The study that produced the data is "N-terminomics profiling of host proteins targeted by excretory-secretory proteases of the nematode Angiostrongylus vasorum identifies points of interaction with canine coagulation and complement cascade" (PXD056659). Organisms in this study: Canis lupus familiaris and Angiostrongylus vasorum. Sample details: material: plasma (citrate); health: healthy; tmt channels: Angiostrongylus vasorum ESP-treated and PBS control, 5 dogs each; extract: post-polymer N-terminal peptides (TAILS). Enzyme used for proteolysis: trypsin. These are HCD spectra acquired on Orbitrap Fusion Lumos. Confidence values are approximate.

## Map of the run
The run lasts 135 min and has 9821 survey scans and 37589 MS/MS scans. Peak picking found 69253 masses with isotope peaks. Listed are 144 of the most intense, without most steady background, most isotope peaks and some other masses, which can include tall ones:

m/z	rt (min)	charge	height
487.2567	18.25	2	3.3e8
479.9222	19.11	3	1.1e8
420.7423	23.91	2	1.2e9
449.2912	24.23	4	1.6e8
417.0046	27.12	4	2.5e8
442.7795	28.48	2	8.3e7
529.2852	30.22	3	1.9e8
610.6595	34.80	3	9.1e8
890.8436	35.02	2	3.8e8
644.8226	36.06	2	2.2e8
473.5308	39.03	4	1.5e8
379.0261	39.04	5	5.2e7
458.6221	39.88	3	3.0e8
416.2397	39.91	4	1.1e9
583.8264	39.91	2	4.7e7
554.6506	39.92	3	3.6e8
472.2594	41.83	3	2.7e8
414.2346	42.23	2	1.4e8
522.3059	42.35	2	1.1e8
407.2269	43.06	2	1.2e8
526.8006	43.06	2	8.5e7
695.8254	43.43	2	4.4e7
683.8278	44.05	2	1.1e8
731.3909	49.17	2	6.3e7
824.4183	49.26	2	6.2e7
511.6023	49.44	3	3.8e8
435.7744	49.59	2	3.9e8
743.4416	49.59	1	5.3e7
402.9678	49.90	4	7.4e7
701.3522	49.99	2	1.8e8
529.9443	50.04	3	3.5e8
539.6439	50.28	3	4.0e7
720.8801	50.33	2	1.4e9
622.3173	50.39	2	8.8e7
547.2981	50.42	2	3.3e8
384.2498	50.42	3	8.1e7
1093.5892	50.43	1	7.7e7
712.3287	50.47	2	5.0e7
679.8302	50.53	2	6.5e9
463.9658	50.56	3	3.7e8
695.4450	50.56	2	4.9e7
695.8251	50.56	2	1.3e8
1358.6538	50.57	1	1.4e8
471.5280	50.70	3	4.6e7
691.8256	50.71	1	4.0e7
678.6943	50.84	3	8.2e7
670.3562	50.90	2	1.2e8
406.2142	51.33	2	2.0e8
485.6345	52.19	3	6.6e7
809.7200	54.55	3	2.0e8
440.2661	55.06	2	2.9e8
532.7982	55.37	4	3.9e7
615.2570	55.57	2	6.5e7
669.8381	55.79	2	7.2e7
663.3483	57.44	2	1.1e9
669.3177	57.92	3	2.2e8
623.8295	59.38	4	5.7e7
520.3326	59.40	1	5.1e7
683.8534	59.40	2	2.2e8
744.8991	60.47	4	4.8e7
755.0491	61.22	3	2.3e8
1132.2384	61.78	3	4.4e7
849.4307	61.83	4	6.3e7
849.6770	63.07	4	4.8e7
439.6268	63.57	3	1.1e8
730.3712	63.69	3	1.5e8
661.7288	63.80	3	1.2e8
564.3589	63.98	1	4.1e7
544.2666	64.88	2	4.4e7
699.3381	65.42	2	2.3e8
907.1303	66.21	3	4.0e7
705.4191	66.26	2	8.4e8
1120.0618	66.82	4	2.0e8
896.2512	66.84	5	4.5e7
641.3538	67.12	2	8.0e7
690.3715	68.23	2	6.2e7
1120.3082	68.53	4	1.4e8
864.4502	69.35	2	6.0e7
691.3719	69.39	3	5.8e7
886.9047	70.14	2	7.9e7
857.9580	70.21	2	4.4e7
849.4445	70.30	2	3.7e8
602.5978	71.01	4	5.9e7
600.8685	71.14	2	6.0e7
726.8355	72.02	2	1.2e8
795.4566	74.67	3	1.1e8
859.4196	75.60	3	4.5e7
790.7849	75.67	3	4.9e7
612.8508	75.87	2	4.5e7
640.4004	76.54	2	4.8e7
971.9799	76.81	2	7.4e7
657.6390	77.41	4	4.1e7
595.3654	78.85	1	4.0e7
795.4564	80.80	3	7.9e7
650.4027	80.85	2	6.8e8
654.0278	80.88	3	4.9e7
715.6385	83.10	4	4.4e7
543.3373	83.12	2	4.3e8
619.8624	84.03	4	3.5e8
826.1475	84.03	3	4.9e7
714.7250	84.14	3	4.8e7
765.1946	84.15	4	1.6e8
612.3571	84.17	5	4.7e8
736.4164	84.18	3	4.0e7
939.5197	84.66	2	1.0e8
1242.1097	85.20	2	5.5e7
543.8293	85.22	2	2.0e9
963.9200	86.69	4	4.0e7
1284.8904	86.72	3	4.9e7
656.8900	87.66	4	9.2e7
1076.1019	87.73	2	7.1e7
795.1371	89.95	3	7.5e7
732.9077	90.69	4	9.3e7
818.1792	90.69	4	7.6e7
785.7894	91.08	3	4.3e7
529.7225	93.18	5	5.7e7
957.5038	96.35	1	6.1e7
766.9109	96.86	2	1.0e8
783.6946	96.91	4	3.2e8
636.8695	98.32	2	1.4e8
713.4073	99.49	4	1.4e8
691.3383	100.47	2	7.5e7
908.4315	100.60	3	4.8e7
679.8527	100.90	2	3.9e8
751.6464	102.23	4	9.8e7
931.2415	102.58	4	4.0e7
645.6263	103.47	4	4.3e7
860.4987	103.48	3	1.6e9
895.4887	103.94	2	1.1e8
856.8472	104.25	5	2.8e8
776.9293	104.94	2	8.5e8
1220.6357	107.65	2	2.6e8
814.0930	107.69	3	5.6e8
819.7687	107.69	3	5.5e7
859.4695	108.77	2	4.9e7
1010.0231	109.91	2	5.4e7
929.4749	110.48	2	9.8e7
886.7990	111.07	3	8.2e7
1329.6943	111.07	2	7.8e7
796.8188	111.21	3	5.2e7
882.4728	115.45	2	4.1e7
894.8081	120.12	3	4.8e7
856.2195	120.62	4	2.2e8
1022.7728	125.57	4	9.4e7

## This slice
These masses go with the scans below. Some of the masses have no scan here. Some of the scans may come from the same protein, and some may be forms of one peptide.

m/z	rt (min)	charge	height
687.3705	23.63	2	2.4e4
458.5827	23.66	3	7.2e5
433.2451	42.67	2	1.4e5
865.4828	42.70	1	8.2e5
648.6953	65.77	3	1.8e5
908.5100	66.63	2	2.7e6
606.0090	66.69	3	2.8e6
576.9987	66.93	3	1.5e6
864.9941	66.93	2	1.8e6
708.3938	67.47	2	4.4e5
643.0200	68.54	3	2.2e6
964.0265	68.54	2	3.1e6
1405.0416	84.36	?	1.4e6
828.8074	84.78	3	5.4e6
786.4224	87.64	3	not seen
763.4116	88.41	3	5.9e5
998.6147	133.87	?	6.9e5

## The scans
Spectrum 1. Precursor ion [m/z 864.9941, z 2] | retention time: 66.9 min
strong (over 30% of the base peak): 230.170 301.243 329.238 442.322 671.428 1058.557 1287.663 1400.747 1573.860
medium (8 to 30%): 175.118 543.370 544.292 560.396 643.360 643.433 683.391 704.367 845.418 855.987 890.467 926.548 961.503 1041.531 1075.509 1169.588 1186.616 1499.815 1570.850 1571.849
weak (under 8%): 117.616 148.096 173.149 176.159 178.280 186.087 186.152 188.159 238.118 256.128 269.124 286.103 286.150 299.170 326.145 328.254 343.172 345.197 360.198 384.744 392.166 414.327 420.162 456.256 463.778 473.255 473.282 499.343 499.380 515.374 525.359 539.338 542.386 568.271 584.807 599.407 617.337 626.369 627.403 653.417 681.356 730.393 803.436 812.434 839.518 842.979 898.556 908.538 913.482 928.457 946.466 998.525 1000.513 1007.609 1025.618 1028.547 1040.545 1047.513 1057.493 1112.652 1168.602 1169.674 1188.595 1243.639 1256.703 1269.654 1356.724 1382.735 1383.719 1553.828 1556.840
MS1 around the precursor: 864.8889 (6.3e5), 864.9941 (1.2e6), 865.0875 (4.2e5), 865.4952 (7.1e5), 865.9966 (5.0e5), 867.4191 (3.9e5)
Interpretation: (tmt)-VLTQPASVSGSLGQR (very high)
From: Ig-like domain-containing protein (A0A8P0TBZ8, Canis lupus)
Explained peaks: y1 at 175.12 | internal-GQ at 186.09 | intact tag at 230.17 | internal-PAS-18 at 238.12 | internal-PAS at 256.13 | y2-17 at 286.15 | internal-LGQ at 299.17 | a1 at 301.24 | b1 at 329.24 | y3-17 at 343.17 | y3 at 360.20 | a2 at 414.33 | b2 at 442.32 | y4-17 at 456.26 | y4 at 473.28 | a3 at 515.37 | b3-18 at 525.36 | b3 at 543.37 | y12-18^2+ at 584.81 | y6 at 617.34 | a4 at 643.43 | b4-18 at 653.42 | b4 at 671.43 | y7 at 704.37 | y8 at 803.44 | b6 at 839.52 | prec-18^2+ at 855.99 | y9 at 890.47 | a7 at 898.56 | b7-18 at 908.54 | b7 at 926.55 | y10 at 961.50 | b8-18 at 1007.61 | b8 at 1025.62 | y11-18 at 1040.55 | y11-17 at 1041.53 | y11 at 1058.56 | b9 at 1112.65 | y12-18 at 1168.60 | y12-17 at 1169.59 | b10 at 1169.67 | y12 at 1186.62 | b11 at 1256.70 | y13-18 at 1269.65 | y13 at 1287.66 | y14-18 at 1382.74 | y14-17 at 1383.72 | y14 at 1400.75

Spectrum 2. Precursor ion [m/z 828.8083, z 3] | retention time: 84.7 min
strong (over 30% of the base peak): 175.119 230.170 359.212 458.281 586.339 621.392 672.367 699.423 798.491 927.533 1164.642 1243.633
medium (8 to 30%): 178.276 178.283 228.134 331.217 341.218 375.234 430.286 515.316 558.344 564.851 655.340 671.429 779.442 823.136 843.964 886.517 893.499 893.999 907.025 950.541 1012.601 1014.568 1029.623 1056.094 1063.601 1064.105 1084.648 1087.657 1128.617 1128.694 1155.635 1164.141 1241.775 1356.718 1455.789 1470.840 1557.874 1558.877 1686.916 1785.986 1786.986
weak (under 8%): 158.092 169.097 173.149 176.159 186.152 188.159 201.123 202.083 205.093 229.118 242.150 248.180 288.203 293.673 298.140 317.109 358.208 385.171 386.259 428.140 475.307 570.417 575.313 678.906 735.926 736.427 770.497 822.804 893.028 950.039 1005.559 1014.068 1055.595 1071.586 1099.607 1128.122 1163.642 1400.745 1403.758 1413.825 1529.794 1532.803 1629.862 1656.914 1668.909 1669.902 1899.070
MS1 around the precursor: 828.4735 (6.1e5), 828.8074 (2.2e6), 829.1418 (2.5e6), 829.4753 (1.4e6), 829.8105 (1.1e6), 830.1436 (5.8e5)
Interpretation: (tmt)-EVQLVETEGDLVK(tmt)PGGSLR (very high)
From: Ig-like domain-containing protein (A0A8C0M349, Canis lupus)
Explained peaks: y1-17 at 158.09 | y1 at 175.12 | internal-SL at 201.12 | internal-GGS at 202.08 | internal-VQ at 228.13 | internal-VE at 229.12 | intact tag at 230.17 | internal-QL at 242.15 | y2 at 288.20 | a1 at 331.22 | internal-VQL at 341.22 | y3-17 at 358.21 | b1 at 359.21 | y3 at 375.23 | a2 at 430.29 | b2 at 458.28 | a3 at 558.34 | internal-LVK(tmt) at 570.42 | b3 at 586.34 | a4 at 671.43 | b4 at 699.42 | a5 at 770.50 | y13^2+ at 779.44 | b5 at 798.49 | prec-18^3+ at 822.80 | prec-17^3+ at 823.14 | y14^2+ at 843.96 | y15^2+ at 893.50 | y15^2+ isotope at 894.00 | b6 at 927.53 | b13^2+ at 950.04 | b13^2+ isotope at 950.54 | y17-17^2+ at 1005.56 | y17^2+ at 1014.07 | b16^2+ at 1055.60 | b16^2+ isotope at 1056.09 | y18^2+ at 1063.60 | y18^2+ isotope at 1064.11 | y13 at 1557.87 | y13 isotope at 1558.88 | y14-18 at 1668.91 | y14-17 at 1669.90 | y14 at 1686.92 | y15 at 1785.99 | y15 isotope at 1786.99 | b13 at 1899.07

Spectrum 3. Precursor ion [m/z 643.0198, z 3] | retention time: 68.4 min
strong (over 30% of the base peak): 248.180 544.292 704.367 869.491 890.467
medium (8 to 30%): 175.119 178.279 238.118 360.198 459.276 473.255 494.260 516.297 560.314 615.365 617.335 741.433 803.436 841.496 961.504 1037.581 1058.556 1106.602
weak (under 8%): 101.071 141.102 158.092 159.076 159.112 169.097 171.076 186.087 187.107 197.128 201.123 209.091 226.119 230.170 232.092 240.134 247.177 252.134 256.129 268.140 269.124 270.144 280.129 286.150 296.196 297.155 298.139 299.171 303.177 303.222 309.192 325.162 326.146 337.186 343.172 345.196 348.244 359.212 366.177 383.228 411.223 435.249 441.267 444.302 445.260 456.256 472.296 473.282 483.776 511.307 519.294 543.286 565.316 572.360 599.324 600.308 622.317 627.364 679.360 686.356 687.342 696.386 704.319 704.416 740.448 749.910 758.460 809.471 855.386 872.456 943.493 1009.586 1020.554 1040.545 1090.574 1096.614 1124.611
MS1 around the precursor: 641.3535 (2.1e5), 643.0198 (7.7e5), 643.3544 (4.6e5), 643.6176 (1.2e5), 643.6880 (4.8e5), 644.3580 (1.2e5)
Against scan 1, the neutral mass is about 198.06 Da heavier. Shared peaks include that scan's y3, y4, y6, y7, y8, y9, y10 and y11. Moved by the same mass: scan 1's b4 to 869.49 (b6 here), b6 to 1037.58 (b8 here), b7 to 1124.61 (b9 here).
Interpretation: (tmt)-QSVLTQ(-nh3)PASVSGSLGQR (moderate)
From: Ig-like domain-containing protein (A0A8P0TBZ8, Canis lupus), if the peptide is right
Explained peaks: Imm-Q at 101.07 | internal-PA-28 at 141.10 | y1-17 at 158.09 | internal-AS at 159.08 | internal-SV-28 at 159.11 | internal-PA at 169.10 | y1 at 175.12 | internal-GQ at 186.09 | internal-SV at 187.11 | internal-SL at 201.12 | internal-Q(-nh3)P at 209.09 | intact tag at 230.17 | internal-SGS at 232.09 | internal-PAS-18 at 238.12 | internal-PAS at 256.13 | internal-Q(-nh3)PA at 280.13 | y2-17 at 286.15 | internal-LGQ at 299.17 | y2 at 303.18 | y3-17 at 343.17 | y3 at 360.20 | b2 at 445.26 | y4-17 at 456.26 | y4 at 473.28 | y5-17 at 543.29 | y5 at 560.31 | y6-18 at 599.32 | y6-17 at 600.31 | y6 at 617.34 | y7-18 at 686.36 | y7-17 at 687.34 | y7 at 704.37 | b5-18 at 740.45 | b5-17 at 741.43 | b5 at 758.46 | y8 at 803.44 | a6 at 841.50 | b6 at 869.49 | y9-18 at 872.46 | y9 at 890.47 | y10-18 at 943.49 | y10 at 961.50 | a8 at 1009.59 | b8-17 at 1020.55 | b8 at 1037.58 | y11-18 at 1040.55 | y11 at 1058.56 | a9 at 1096.61 | b9-18 at 1106.60 | b9 at 1124.61

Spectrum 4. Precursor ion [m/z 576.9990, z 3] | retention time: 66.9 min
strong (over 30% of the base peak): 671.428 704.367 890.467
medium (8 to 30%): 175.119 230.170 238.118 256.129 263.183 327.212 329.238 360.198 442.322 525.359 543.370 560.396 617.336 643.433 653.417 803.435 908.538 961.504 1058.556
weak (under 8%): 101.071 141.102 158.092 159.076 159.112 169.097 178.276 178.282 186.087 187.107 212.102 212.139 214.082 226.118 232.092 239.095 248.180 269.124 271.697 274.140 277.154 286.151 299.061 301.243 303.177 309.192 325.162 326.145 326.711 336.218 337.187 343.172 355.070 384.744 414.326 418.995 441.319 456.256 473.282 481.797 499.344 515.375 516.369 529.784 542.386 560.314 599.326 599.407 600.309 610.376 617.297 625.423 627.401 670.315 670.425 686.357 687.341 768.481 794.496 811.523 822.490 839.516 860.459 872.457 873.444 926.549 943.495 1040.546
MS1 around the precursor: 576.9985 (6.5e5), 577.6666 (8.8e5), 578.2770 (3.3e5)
The same neutral mass as scan 1, in a different charge state and at about the same time. Recurring here: scan 1's y3, y4, y6, y7, y8, y9, y10 and y11.
Interpretation: (tmt)-VLTQPASVSGSLGQR (very high)
From: Ig-like domain-containing protein (A0A8P0TBZ8, Canis lupus)
Explained peaks: Imm-Q at 101.07 | internal-PA-28 at 141.10 | y1-17 at 158.09 | internal-AS at 159.08 | internal-SV-28 at 159.11 | internal-PA at 169.10 | y1 at 175.12 | internal-GQ at 186.09 | internal-SV at 187.11 | internal-SGS-18 at 214.08 | internal-QP at 226.12 | intact tag at 230.17 | internal-SGS at 232.09 | internal-PAS-18 at 238.12 | internal-PAS at 256.13 | internal-SVS at 274.14 | y2-17 at 286.15 | a1 at 301.24 | y2 at 303.18 | b1 at 329.24 | y3-17 at 343.17 | y3 at 360.20 | a2 at 414.33 | b2 at 442.32 | y4-17 at 456.26 | y4 at 473.28 | a3 at 515.38 | b3-18 at 525.36 | y11^2+ at 529.78 | b3 at 543.37 | y5 at 560.31 | y6-18 at 599.33 | y6-17 at 600.31 | y6 at 617.34 | a4 at 643.43 | b4-18 at 653.42 | b4 at 671.43 | y7-18 at 686.36 | y7-17 at 687.34 | y7 at 704.37 | b5 at 768.48 | y8 at 803.44 | a6 at 811.52 | b6-17 at 822.49 | b6 at 839.52 | y9-18 at 872.46 | y9-17 at 873.44 | y9 at 890.47 | b7-18 at 908.54 | b7 at 926.55 | y10-18 at 943.50 | y10 at 961.50 | y11-18 at 1040.55 | y11 at 1058.56

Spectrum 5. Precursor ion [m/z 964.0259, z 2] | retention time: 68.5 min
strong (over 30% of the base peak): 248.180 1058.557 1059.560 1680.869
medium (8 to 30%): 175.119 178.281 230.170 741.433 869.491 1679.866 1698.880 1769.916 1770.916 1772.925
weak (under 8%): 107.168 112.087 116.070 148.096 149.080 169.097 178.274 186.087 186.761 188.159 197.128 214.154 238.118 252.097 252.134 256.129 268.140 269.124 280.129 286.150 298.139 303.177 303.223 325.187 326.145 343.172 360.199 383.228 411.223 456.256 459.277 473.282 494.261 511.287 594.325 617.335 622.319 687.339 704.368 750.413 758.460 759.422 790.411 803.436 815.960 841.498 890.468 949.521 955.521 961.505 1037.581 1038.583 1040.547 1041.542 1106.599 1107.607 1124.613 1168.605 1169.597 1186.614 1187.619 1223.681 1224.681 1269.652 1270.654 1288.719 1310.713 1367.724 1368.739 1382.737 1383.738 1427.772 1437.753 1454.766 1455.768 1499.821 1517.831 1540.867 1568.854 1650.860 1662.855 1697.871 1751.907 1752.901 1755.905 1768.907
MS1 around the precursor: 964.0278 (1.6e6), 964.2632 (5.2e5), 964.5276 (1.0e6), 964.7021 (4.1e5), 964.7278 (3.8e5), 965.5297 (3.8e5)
Interpretation: not identified

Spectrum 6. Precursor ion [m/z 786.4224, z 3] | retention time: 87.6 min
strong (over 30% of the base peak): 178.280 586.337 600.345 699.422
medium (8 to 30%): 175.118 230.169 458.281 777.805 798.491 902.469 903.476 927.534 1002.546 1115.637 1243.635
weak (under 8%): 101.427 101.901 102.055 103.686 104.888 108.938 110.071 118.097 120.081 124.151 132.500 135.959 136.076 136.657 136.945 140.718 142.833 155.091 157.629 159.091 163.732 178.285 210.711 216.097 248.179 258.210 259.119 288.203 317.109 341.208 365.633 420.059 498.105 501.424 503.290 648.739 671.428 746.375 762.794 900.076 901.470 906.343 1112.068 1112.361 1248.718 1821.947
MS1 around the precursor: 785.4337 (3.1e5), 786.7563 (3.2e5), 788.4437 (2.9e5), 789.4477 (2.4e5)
Interpretation: (tmt)-EVQLVETEGDLVK(succ)PGGSLR with an M+2 precursor (low)
From: Ig-like domain-containing protein (A0A8C0M349, Canis lupus), if the peptide is right
Explained peaks: Imm-E at 102.06 | y1 at 175.12 | intact tag at 230.17 | y2 at 288.20 | b2 at 458.28 | b3 at 586.34 | a4 at 671.43 | b4 at 699.42 | b5 at 798.49 | b6 at 927.53

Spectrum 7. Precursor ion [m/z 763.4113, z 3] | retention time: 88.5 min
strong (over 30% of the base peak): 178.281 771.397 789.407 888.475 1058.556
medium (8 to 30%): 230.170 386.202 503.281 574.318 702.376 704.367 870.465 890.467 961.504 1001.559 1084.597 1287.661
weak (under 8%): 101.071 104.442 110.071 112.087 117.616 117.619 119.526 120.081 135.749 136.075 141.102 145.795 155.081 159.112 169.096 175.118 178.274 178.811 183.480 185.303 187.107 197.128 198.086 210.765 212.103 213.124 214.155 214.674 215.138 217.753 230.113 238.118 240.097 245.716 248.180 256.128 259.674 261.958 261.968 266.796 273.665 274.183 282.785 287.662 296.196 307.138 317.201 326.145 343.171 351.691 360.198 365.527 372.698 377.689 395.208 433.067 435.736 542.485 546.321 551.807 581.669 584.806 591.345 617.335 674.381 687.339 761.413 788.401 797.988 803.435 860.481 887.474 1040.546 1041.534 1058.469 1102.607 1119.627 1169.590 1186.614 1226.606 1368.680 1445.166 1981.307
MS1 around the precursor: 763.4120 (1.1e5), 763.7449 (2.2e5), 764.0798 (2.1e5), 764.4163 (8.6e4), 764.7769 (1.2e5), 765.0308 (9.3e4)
Against scan 4, this peptide measures about 559.24 Da heavier. Shared peaks include scan 4's y1, y3, y6, y7, y8, y9, y10 and y11. Moved by the same mass: that scan's b1 to 888.48 (b6 here), b2 to 1001.56 (b7 here), b3 to 1102.61 (b8 here).
Interpretation: (tmt)-SWAQSVLTQPASVSGSLGQR (very high)
From: Ig-like domain-containing protein (A0A8P0TBZ8, Canis lupus)
Explained peaks: Imm-Q at 101.07 | Imm-R-17 at 112.09 | internal-PA-28 at 141.10 | internal-SV-28 at 159.11 | internal-PA at 169.10 | y1 at 175.12 | internal-SV at 187.11 | internal-LT-18 at 197.13 | internal-TQ-18 at 212.10 | internal-LT at 215.14 | internal-TQ at 230.11 | intact tag at 230.17 | internal-PAS-18 at 238.12 | internal-PAS at 256.13 | b1 at 317.20 | y3-17 at 343.17 | y3 at 360.20 | internal-AQSV at 386.20 | b2 at 503.28 | a3 at 546.32 | b3 at 574.32 | y12-18^2+ at 584.81 | y6 at 617.34 | a4 at 674.38 | y7-17 at 687.34 | b4 at 702.38 | y7 at 704.37 | a5 at 761.41 | b5-18 at 771.40 | b5 at 789.41 | y8 at 803.44 | a6 at 860.48 | b6-18 at 870.47 | b6 at 888.48 | y9 at 890.47 | y10 at 961.50 | b7 at 1001.56 | y11-18 at 1040.55 | y11-17 at 1041.53 | y11 at 1058.56 | b8-18 at 1084.60 | b8 at 1102.61 | y12-17 at 1169.59 | y12 at 1186.61 | y13 at 1287.66

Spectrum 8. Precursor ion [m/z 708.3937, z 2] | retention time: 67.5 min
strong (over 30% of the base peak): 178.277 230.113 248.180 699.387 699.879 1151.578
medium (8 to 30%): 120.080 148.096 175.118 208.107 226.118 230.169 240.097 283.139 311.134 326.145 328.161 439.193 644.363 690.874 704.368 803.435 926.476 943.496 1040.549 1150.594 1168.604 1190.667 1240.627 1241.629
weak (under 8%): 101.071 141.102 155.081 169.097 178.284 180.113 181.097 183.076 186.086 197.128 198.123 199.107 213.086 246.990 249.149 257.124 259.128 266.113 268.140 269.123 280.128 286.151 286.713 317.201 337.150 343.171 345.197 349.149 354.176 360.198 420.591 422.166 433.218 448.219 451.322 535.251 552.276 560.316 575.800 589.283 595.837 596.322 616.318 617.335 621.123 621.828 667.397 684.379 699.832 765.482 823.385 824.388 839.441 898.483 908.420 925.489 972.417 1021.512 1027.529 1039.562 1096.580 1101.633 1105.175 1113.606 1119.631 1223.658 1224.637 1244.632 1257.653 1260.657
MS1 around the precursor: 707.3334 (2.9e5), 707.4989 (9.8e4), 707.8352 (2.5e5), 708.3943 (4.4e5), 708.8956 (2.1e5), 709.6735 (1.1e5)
Relative to scan 1, this peptide measures about 313.20 Da lighter. The peaks in common include scan 1's y1, y3, y6, y7 and y8. Shifted by that mass: that scan's b11 to 943.50 (b8 here).
Interpretation: (tmt)-QPASVSGSLGQR (very high)
From: Ig-like domain-containing protein (A0A8P0TBZ8, Canis lupus)
Explained peaks: Imm-Q at 101.07 | y1 at 175.12 | intact tag at 230.17 | y2-17 at 286.15 | y3-17 at 343.17 | y3 at 360.20 | y5 at 560.32 | b4-17 at 596.32 | y6 at 617.34 | prec-18^2+ at 699.39 | prec-17^2+ at 699.88 | y7 at 704.37 | y8 at 803.44 | b7-17 at 839.44 | b8-18 at 925.49 | b8-17 at 926.48 | b8 at 943.50 | b9-17 at 1039.56 | y11-18 at 1040.55 | b10-17 at 1096.58 | b10 at 1113.61 | b11-18 at 1223.66 | b11-17 at 1224.64

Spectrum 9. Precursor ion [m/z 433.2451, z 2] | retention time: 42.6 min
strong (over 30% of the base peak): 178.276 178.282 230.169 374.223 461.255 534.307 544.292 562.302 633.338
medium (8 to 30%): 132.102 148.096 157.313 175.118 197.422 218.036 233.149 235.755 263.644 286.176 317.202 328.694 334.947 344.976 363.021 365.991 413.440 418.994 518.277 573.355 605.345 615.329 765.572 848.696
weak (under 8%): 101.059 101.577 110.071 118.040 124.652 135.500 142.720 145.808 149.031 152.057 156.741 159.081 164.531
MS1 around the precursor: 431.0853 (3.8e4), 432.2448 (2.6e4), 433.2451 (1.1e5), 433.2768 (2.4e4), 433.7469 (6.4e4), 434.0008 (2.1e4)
Interpretation: (tmt)-SGSTATL (very high)
From: Ig-like domain-containing protein (A0A8P0TBZ8, Canis lupus)
Explained peaks: y1 at 132.10 | intact tag at 230.17 | y2 at 233.15 | y3-18 at 286.18 | b1 at 317.20 | b2 at 374.22 | b3 at 461.26 | a4 at 534.31 | b4-18 at 544.29 | b4 at 562.30 | a5 at 605.35 | b5-18 at 615.33 | b5 at 633.34

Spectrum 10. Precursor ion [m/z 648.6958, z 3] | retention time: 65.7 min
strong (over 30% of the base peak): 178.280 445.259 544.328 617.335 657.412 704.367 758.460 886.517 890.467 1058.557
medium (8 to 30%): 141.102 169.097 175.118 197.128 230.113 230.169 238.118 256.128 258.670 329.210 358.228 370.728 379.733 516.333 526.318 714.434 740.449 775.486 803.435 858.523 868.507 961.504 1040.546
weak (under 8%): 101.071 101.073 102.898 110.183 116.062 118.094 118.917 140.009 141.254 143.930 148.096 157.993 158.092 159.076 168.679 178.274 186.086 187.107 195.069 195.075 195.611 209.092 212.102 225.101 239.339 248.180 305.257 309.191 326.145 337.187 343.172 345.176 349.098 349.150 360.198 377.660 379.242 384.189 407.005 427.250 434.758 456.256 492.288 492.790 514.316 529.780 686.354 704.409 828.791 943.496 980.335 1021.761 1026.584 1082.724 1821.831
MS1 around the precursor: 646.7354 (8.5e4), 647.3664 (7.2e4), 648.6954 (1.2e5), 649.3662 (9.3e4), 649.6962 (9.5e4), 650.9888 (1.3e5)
Compared with scan 4, this peptide measures about 215.09 Da heavier. Recurring here: that scan's y3, y6, y7, y8, y9, y10, y11 and y11^2+. Shifted by that mass: scan 4's b1 to 544.33 (b3 here), b2 to 657.41 (b4 here), b3 to 758.46 (b5 here), b4 to 886.52 (b6 here).
Interpretation: (tmt)-QSVLTQPASVSGSLGQR (very high)
From: Ig-like domain-containing protein (A0A8P0TBZ8, Canis lupus)
Explained peaks: Imm-Q at 101.07 | internal-PA-28 at 141.10 | y1-17 at 158.09 | internal-AS at 159.08 | internal-PA at 169.10 | y1 at 175.12 | internal-GQ at 186.09 | internal-SV at 187.11 | internal-TQ-18 at 212.10 | internal-TQ at 230.11 | intact tag at 230.17 | internal-PAS-18 at 238.12 | internal-PAS at 256.13 | y3-17 at 343.17 | internal-ASVS at 345.18 | b1 at 358.23 | y3 at 360.20 | internal-QPAS at 384.19 | b2-18 at 427.25 | b2 at 445.26 | y4-17 at 456.26 | a3 at 516.33 | b3-18 at 526.32 | y11^2+ at 529.78 | b3 at 544.33 | y6 at 617.34 | b4 at 657.41 | y7-18 at 686.35 | y7 at 704.37 | b5-18 at 740.45 | b5 at 758.46 | y8 at 803.44 | a6 at 858.52 | b6-18 at 868.51 | b6 at 886.52 | y9 at 890.47 | y10-18 at 943.50 | y10 at 961.50 | y11-18 at 1040.55 | y11 at 1058.56

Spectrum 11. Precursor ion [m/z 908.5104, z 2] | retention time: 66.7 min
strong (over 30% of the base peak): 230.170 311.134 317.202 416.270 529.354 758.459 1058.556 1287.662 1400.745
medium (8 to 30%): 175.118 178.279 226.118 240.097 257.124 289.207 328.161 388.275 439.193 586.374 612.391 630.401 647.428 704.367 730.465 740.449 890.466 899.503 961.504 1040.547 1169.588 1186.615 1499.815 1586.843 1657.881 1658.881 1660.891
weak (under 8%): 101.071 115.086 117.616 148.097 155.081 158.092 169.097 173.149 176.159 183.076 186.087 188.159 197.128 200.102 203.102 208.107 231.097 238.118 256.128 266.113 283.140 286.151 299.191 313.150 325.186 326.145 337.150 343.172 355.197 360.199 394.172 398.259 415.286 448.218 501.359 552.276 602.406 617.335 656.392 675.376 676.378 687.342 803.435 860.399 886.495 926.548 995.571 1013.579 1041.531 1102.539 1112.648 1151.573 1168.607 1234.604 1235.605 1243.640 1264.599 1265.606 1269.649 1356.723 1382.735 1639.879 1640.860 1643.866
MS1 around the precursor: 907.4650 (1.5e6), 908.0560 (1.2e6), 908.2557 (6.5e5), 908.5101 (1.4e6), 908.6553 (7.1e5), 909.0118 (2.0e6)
Against scan 4, the neutral mass is about 87.03 Da heavier. Recurring here: scan 4's y1, y3, y6, y7, y8, y9, y10 and y11. Shifted by that mass: scan 4's b1 to 416.27 (b2 here), b2 to 529.35 (b3 here), b3 to 630.40 (b4 here), b4 to 758.46 (b5 here), b6 to 926.55 (b7 here).
Interpretation: (tmt)-SVLTQPASVSGSLGQR (very high)
From: Ig-like domain-containing protein (A0A8P0TBZ8, Canis lupus)
Explained peaks: Imm-Q at 101.07 | y1-17 at 158.09 | internal-PA at 169.10 | y1 at 175.12 | internal-GQ at 186.09 | internal-QP at 226.12 | intact tag at 230.17 | internal-PAS-18 at 238.12 | internal-PAS at 256.13 | y2-17 at 286.15 | a1 at 289.21 | b1 at 317.20 | y3-17 at 343.17 | internal-PASV at 355.20 | y3 at 360.20 | a2 at 388.28 | b2-18 at 398.26 | b2 at 416.27 | a3 at 501.36 | b3 at 529.35 | a4 at 602.41 | b4-18 at 612.39 | y6 at 617.34 | b4 at 630.40 | y7-17 at 687.34 | y7 at 704.37 | a5 at 730.47 | b5-18 at 740.45 | b5 at 758.46 | y8 at 803.44 | y9 at 890.47 | prec-18^2+ at 899.50 | b7 at 926.55 | y10 at 961.50 | b8-18 at 995.57 | b8 at 1013.58 | y11-18 at 1040.55 | y11-17 at 1041.53 | y11 at 1058.56 | b9 at 1112.65 | y12-18 at 1168.61 | y12-17 at 1169.59 | y12 at 1186.62 | y13-18 at 1269.65 | y13 at 1287.66 | y14-18 at 1382.74 | y14 at 1400.75 | y15 at 1499.82

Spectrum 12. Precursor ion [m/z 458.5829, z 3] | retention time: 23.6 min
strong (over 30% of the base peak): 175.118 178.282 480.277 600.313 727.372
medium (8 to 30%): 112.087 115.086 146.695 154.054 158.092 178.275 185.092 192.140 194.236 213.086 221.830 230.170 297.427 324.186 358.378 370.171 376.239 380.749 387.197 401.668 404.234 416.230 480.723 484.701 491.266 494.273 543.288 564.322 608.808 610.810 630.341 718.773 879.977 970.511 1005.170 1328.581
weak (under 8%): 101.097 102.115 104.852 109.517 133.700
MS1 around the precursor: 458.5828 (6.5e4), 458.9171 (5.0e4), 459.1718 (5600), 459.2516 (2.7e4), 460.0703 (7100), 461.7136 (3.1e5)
Interpretation: (tmt)-SSSRPSGVPDR (very high)
From: a variant or close relative of Ig-like domain-containing protein (A0A8P0TBZ8, Canis lupus)
Explained peaks: Imm-R-17 at 112.09 | y1-17 at 158.09 | y1 at 175.12 | internal-PS at 185.09 | internal-PD at 213.09 | intact tag at 230.17 | b4^2+ at 324.19 | y3-17 at 370.17 | a2 at 376.24 | y3 at 387.20 | b2 at 404.23 | b6^2+ at 416.23 | b3 at 491.27 | b8^2+ at 494.27 | y5 at 543.29 | b10^2+ at 600.31 | b4-17 at 630.34 | y7 at 727.37 | y9 at 970.51

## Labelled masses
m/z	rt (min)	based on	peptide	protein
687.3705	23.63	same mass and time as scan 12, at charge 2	(tmt)-SSSRPSGVPDR	a variant or close relative of Ig-like domain-containing protein (A0A8P0TBZ8)
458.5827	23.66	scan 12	(tmt)-SSSRPSGVPDR	a variant or close relative of Ig-like domain-containing protein (A0A8P0TBZ8)
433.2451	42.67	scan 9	(tmt)-SGSTATL	Ig-like domain-containing protein (A0A8P0TBZ8)
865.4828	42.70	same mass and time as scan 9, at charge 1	(tmt)-SGSTATL	Ig-like domain-containing protein (A0A8P0TBZ8)
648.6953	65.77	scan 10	(tmt)-QSVLTQPASVSGSLGQR	Ig-like domain-containing protein (A0A8P0TBZ8)
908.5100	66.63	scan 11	(tmt)-SVLTQPASVSGSLGQR	Ig-like domain-containing protein (A0A8P0TBZ8)
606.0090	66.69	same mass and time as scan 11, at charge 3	(tmt)-SVLTQPASVSGSLGQR	Ig-like domain-containing protein (A0A8P0TBZ8)
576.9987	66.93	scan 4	(tmt)-VLTQPASVSGSLGQR	Ig-like domain-containing protein (A0A8P0TBZ8)
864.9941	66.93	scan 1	(tmt)-VLTQPASVSGSLGQR	Ig-like domain-containing protein (A0A8P0TBZ8)
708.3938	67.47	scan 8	(tmt)-QPASVSGSLGQR	Ig-like domain-containing protein (A0A8P0TBZ8)
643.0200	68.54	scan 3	(tmt)-QSVLTQ(-nh3)PASVSGSLGQR (uncertain)	Ig-like domain-containing protein (A0A8P0TBZ8), if the peptide is right
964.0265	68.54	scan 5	unassigned	-
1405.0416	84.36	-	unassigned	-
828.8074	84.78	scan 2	(tmt)-EVQLVETEGDLVK(tmt)PGGSLR	Ig-like domain-containing protein (A0A8C0M349)
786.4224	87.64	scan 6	(tmt)-EVQLVETEGDLVK(succ)PGGSLR with an M+2 precursor (only a guess)	Ig-like domain-containing protein (A0A8C0M349), if the peptide is right
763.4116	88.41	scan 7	(tmt)-SWAQSVLTQPASVSGSLGQR	Ig-like domain-containing protein (A0A8P0TBZ8)
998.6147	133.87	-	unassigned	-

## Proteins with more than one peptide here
- Scans 1, 4, 7, 8, 9, 10, 11 and 12: 7 peptides of Ig-like domain-containing protein (A0A8P0TBZ8, Canis lupus) or of its close relatives. Scan 3 may belong here too.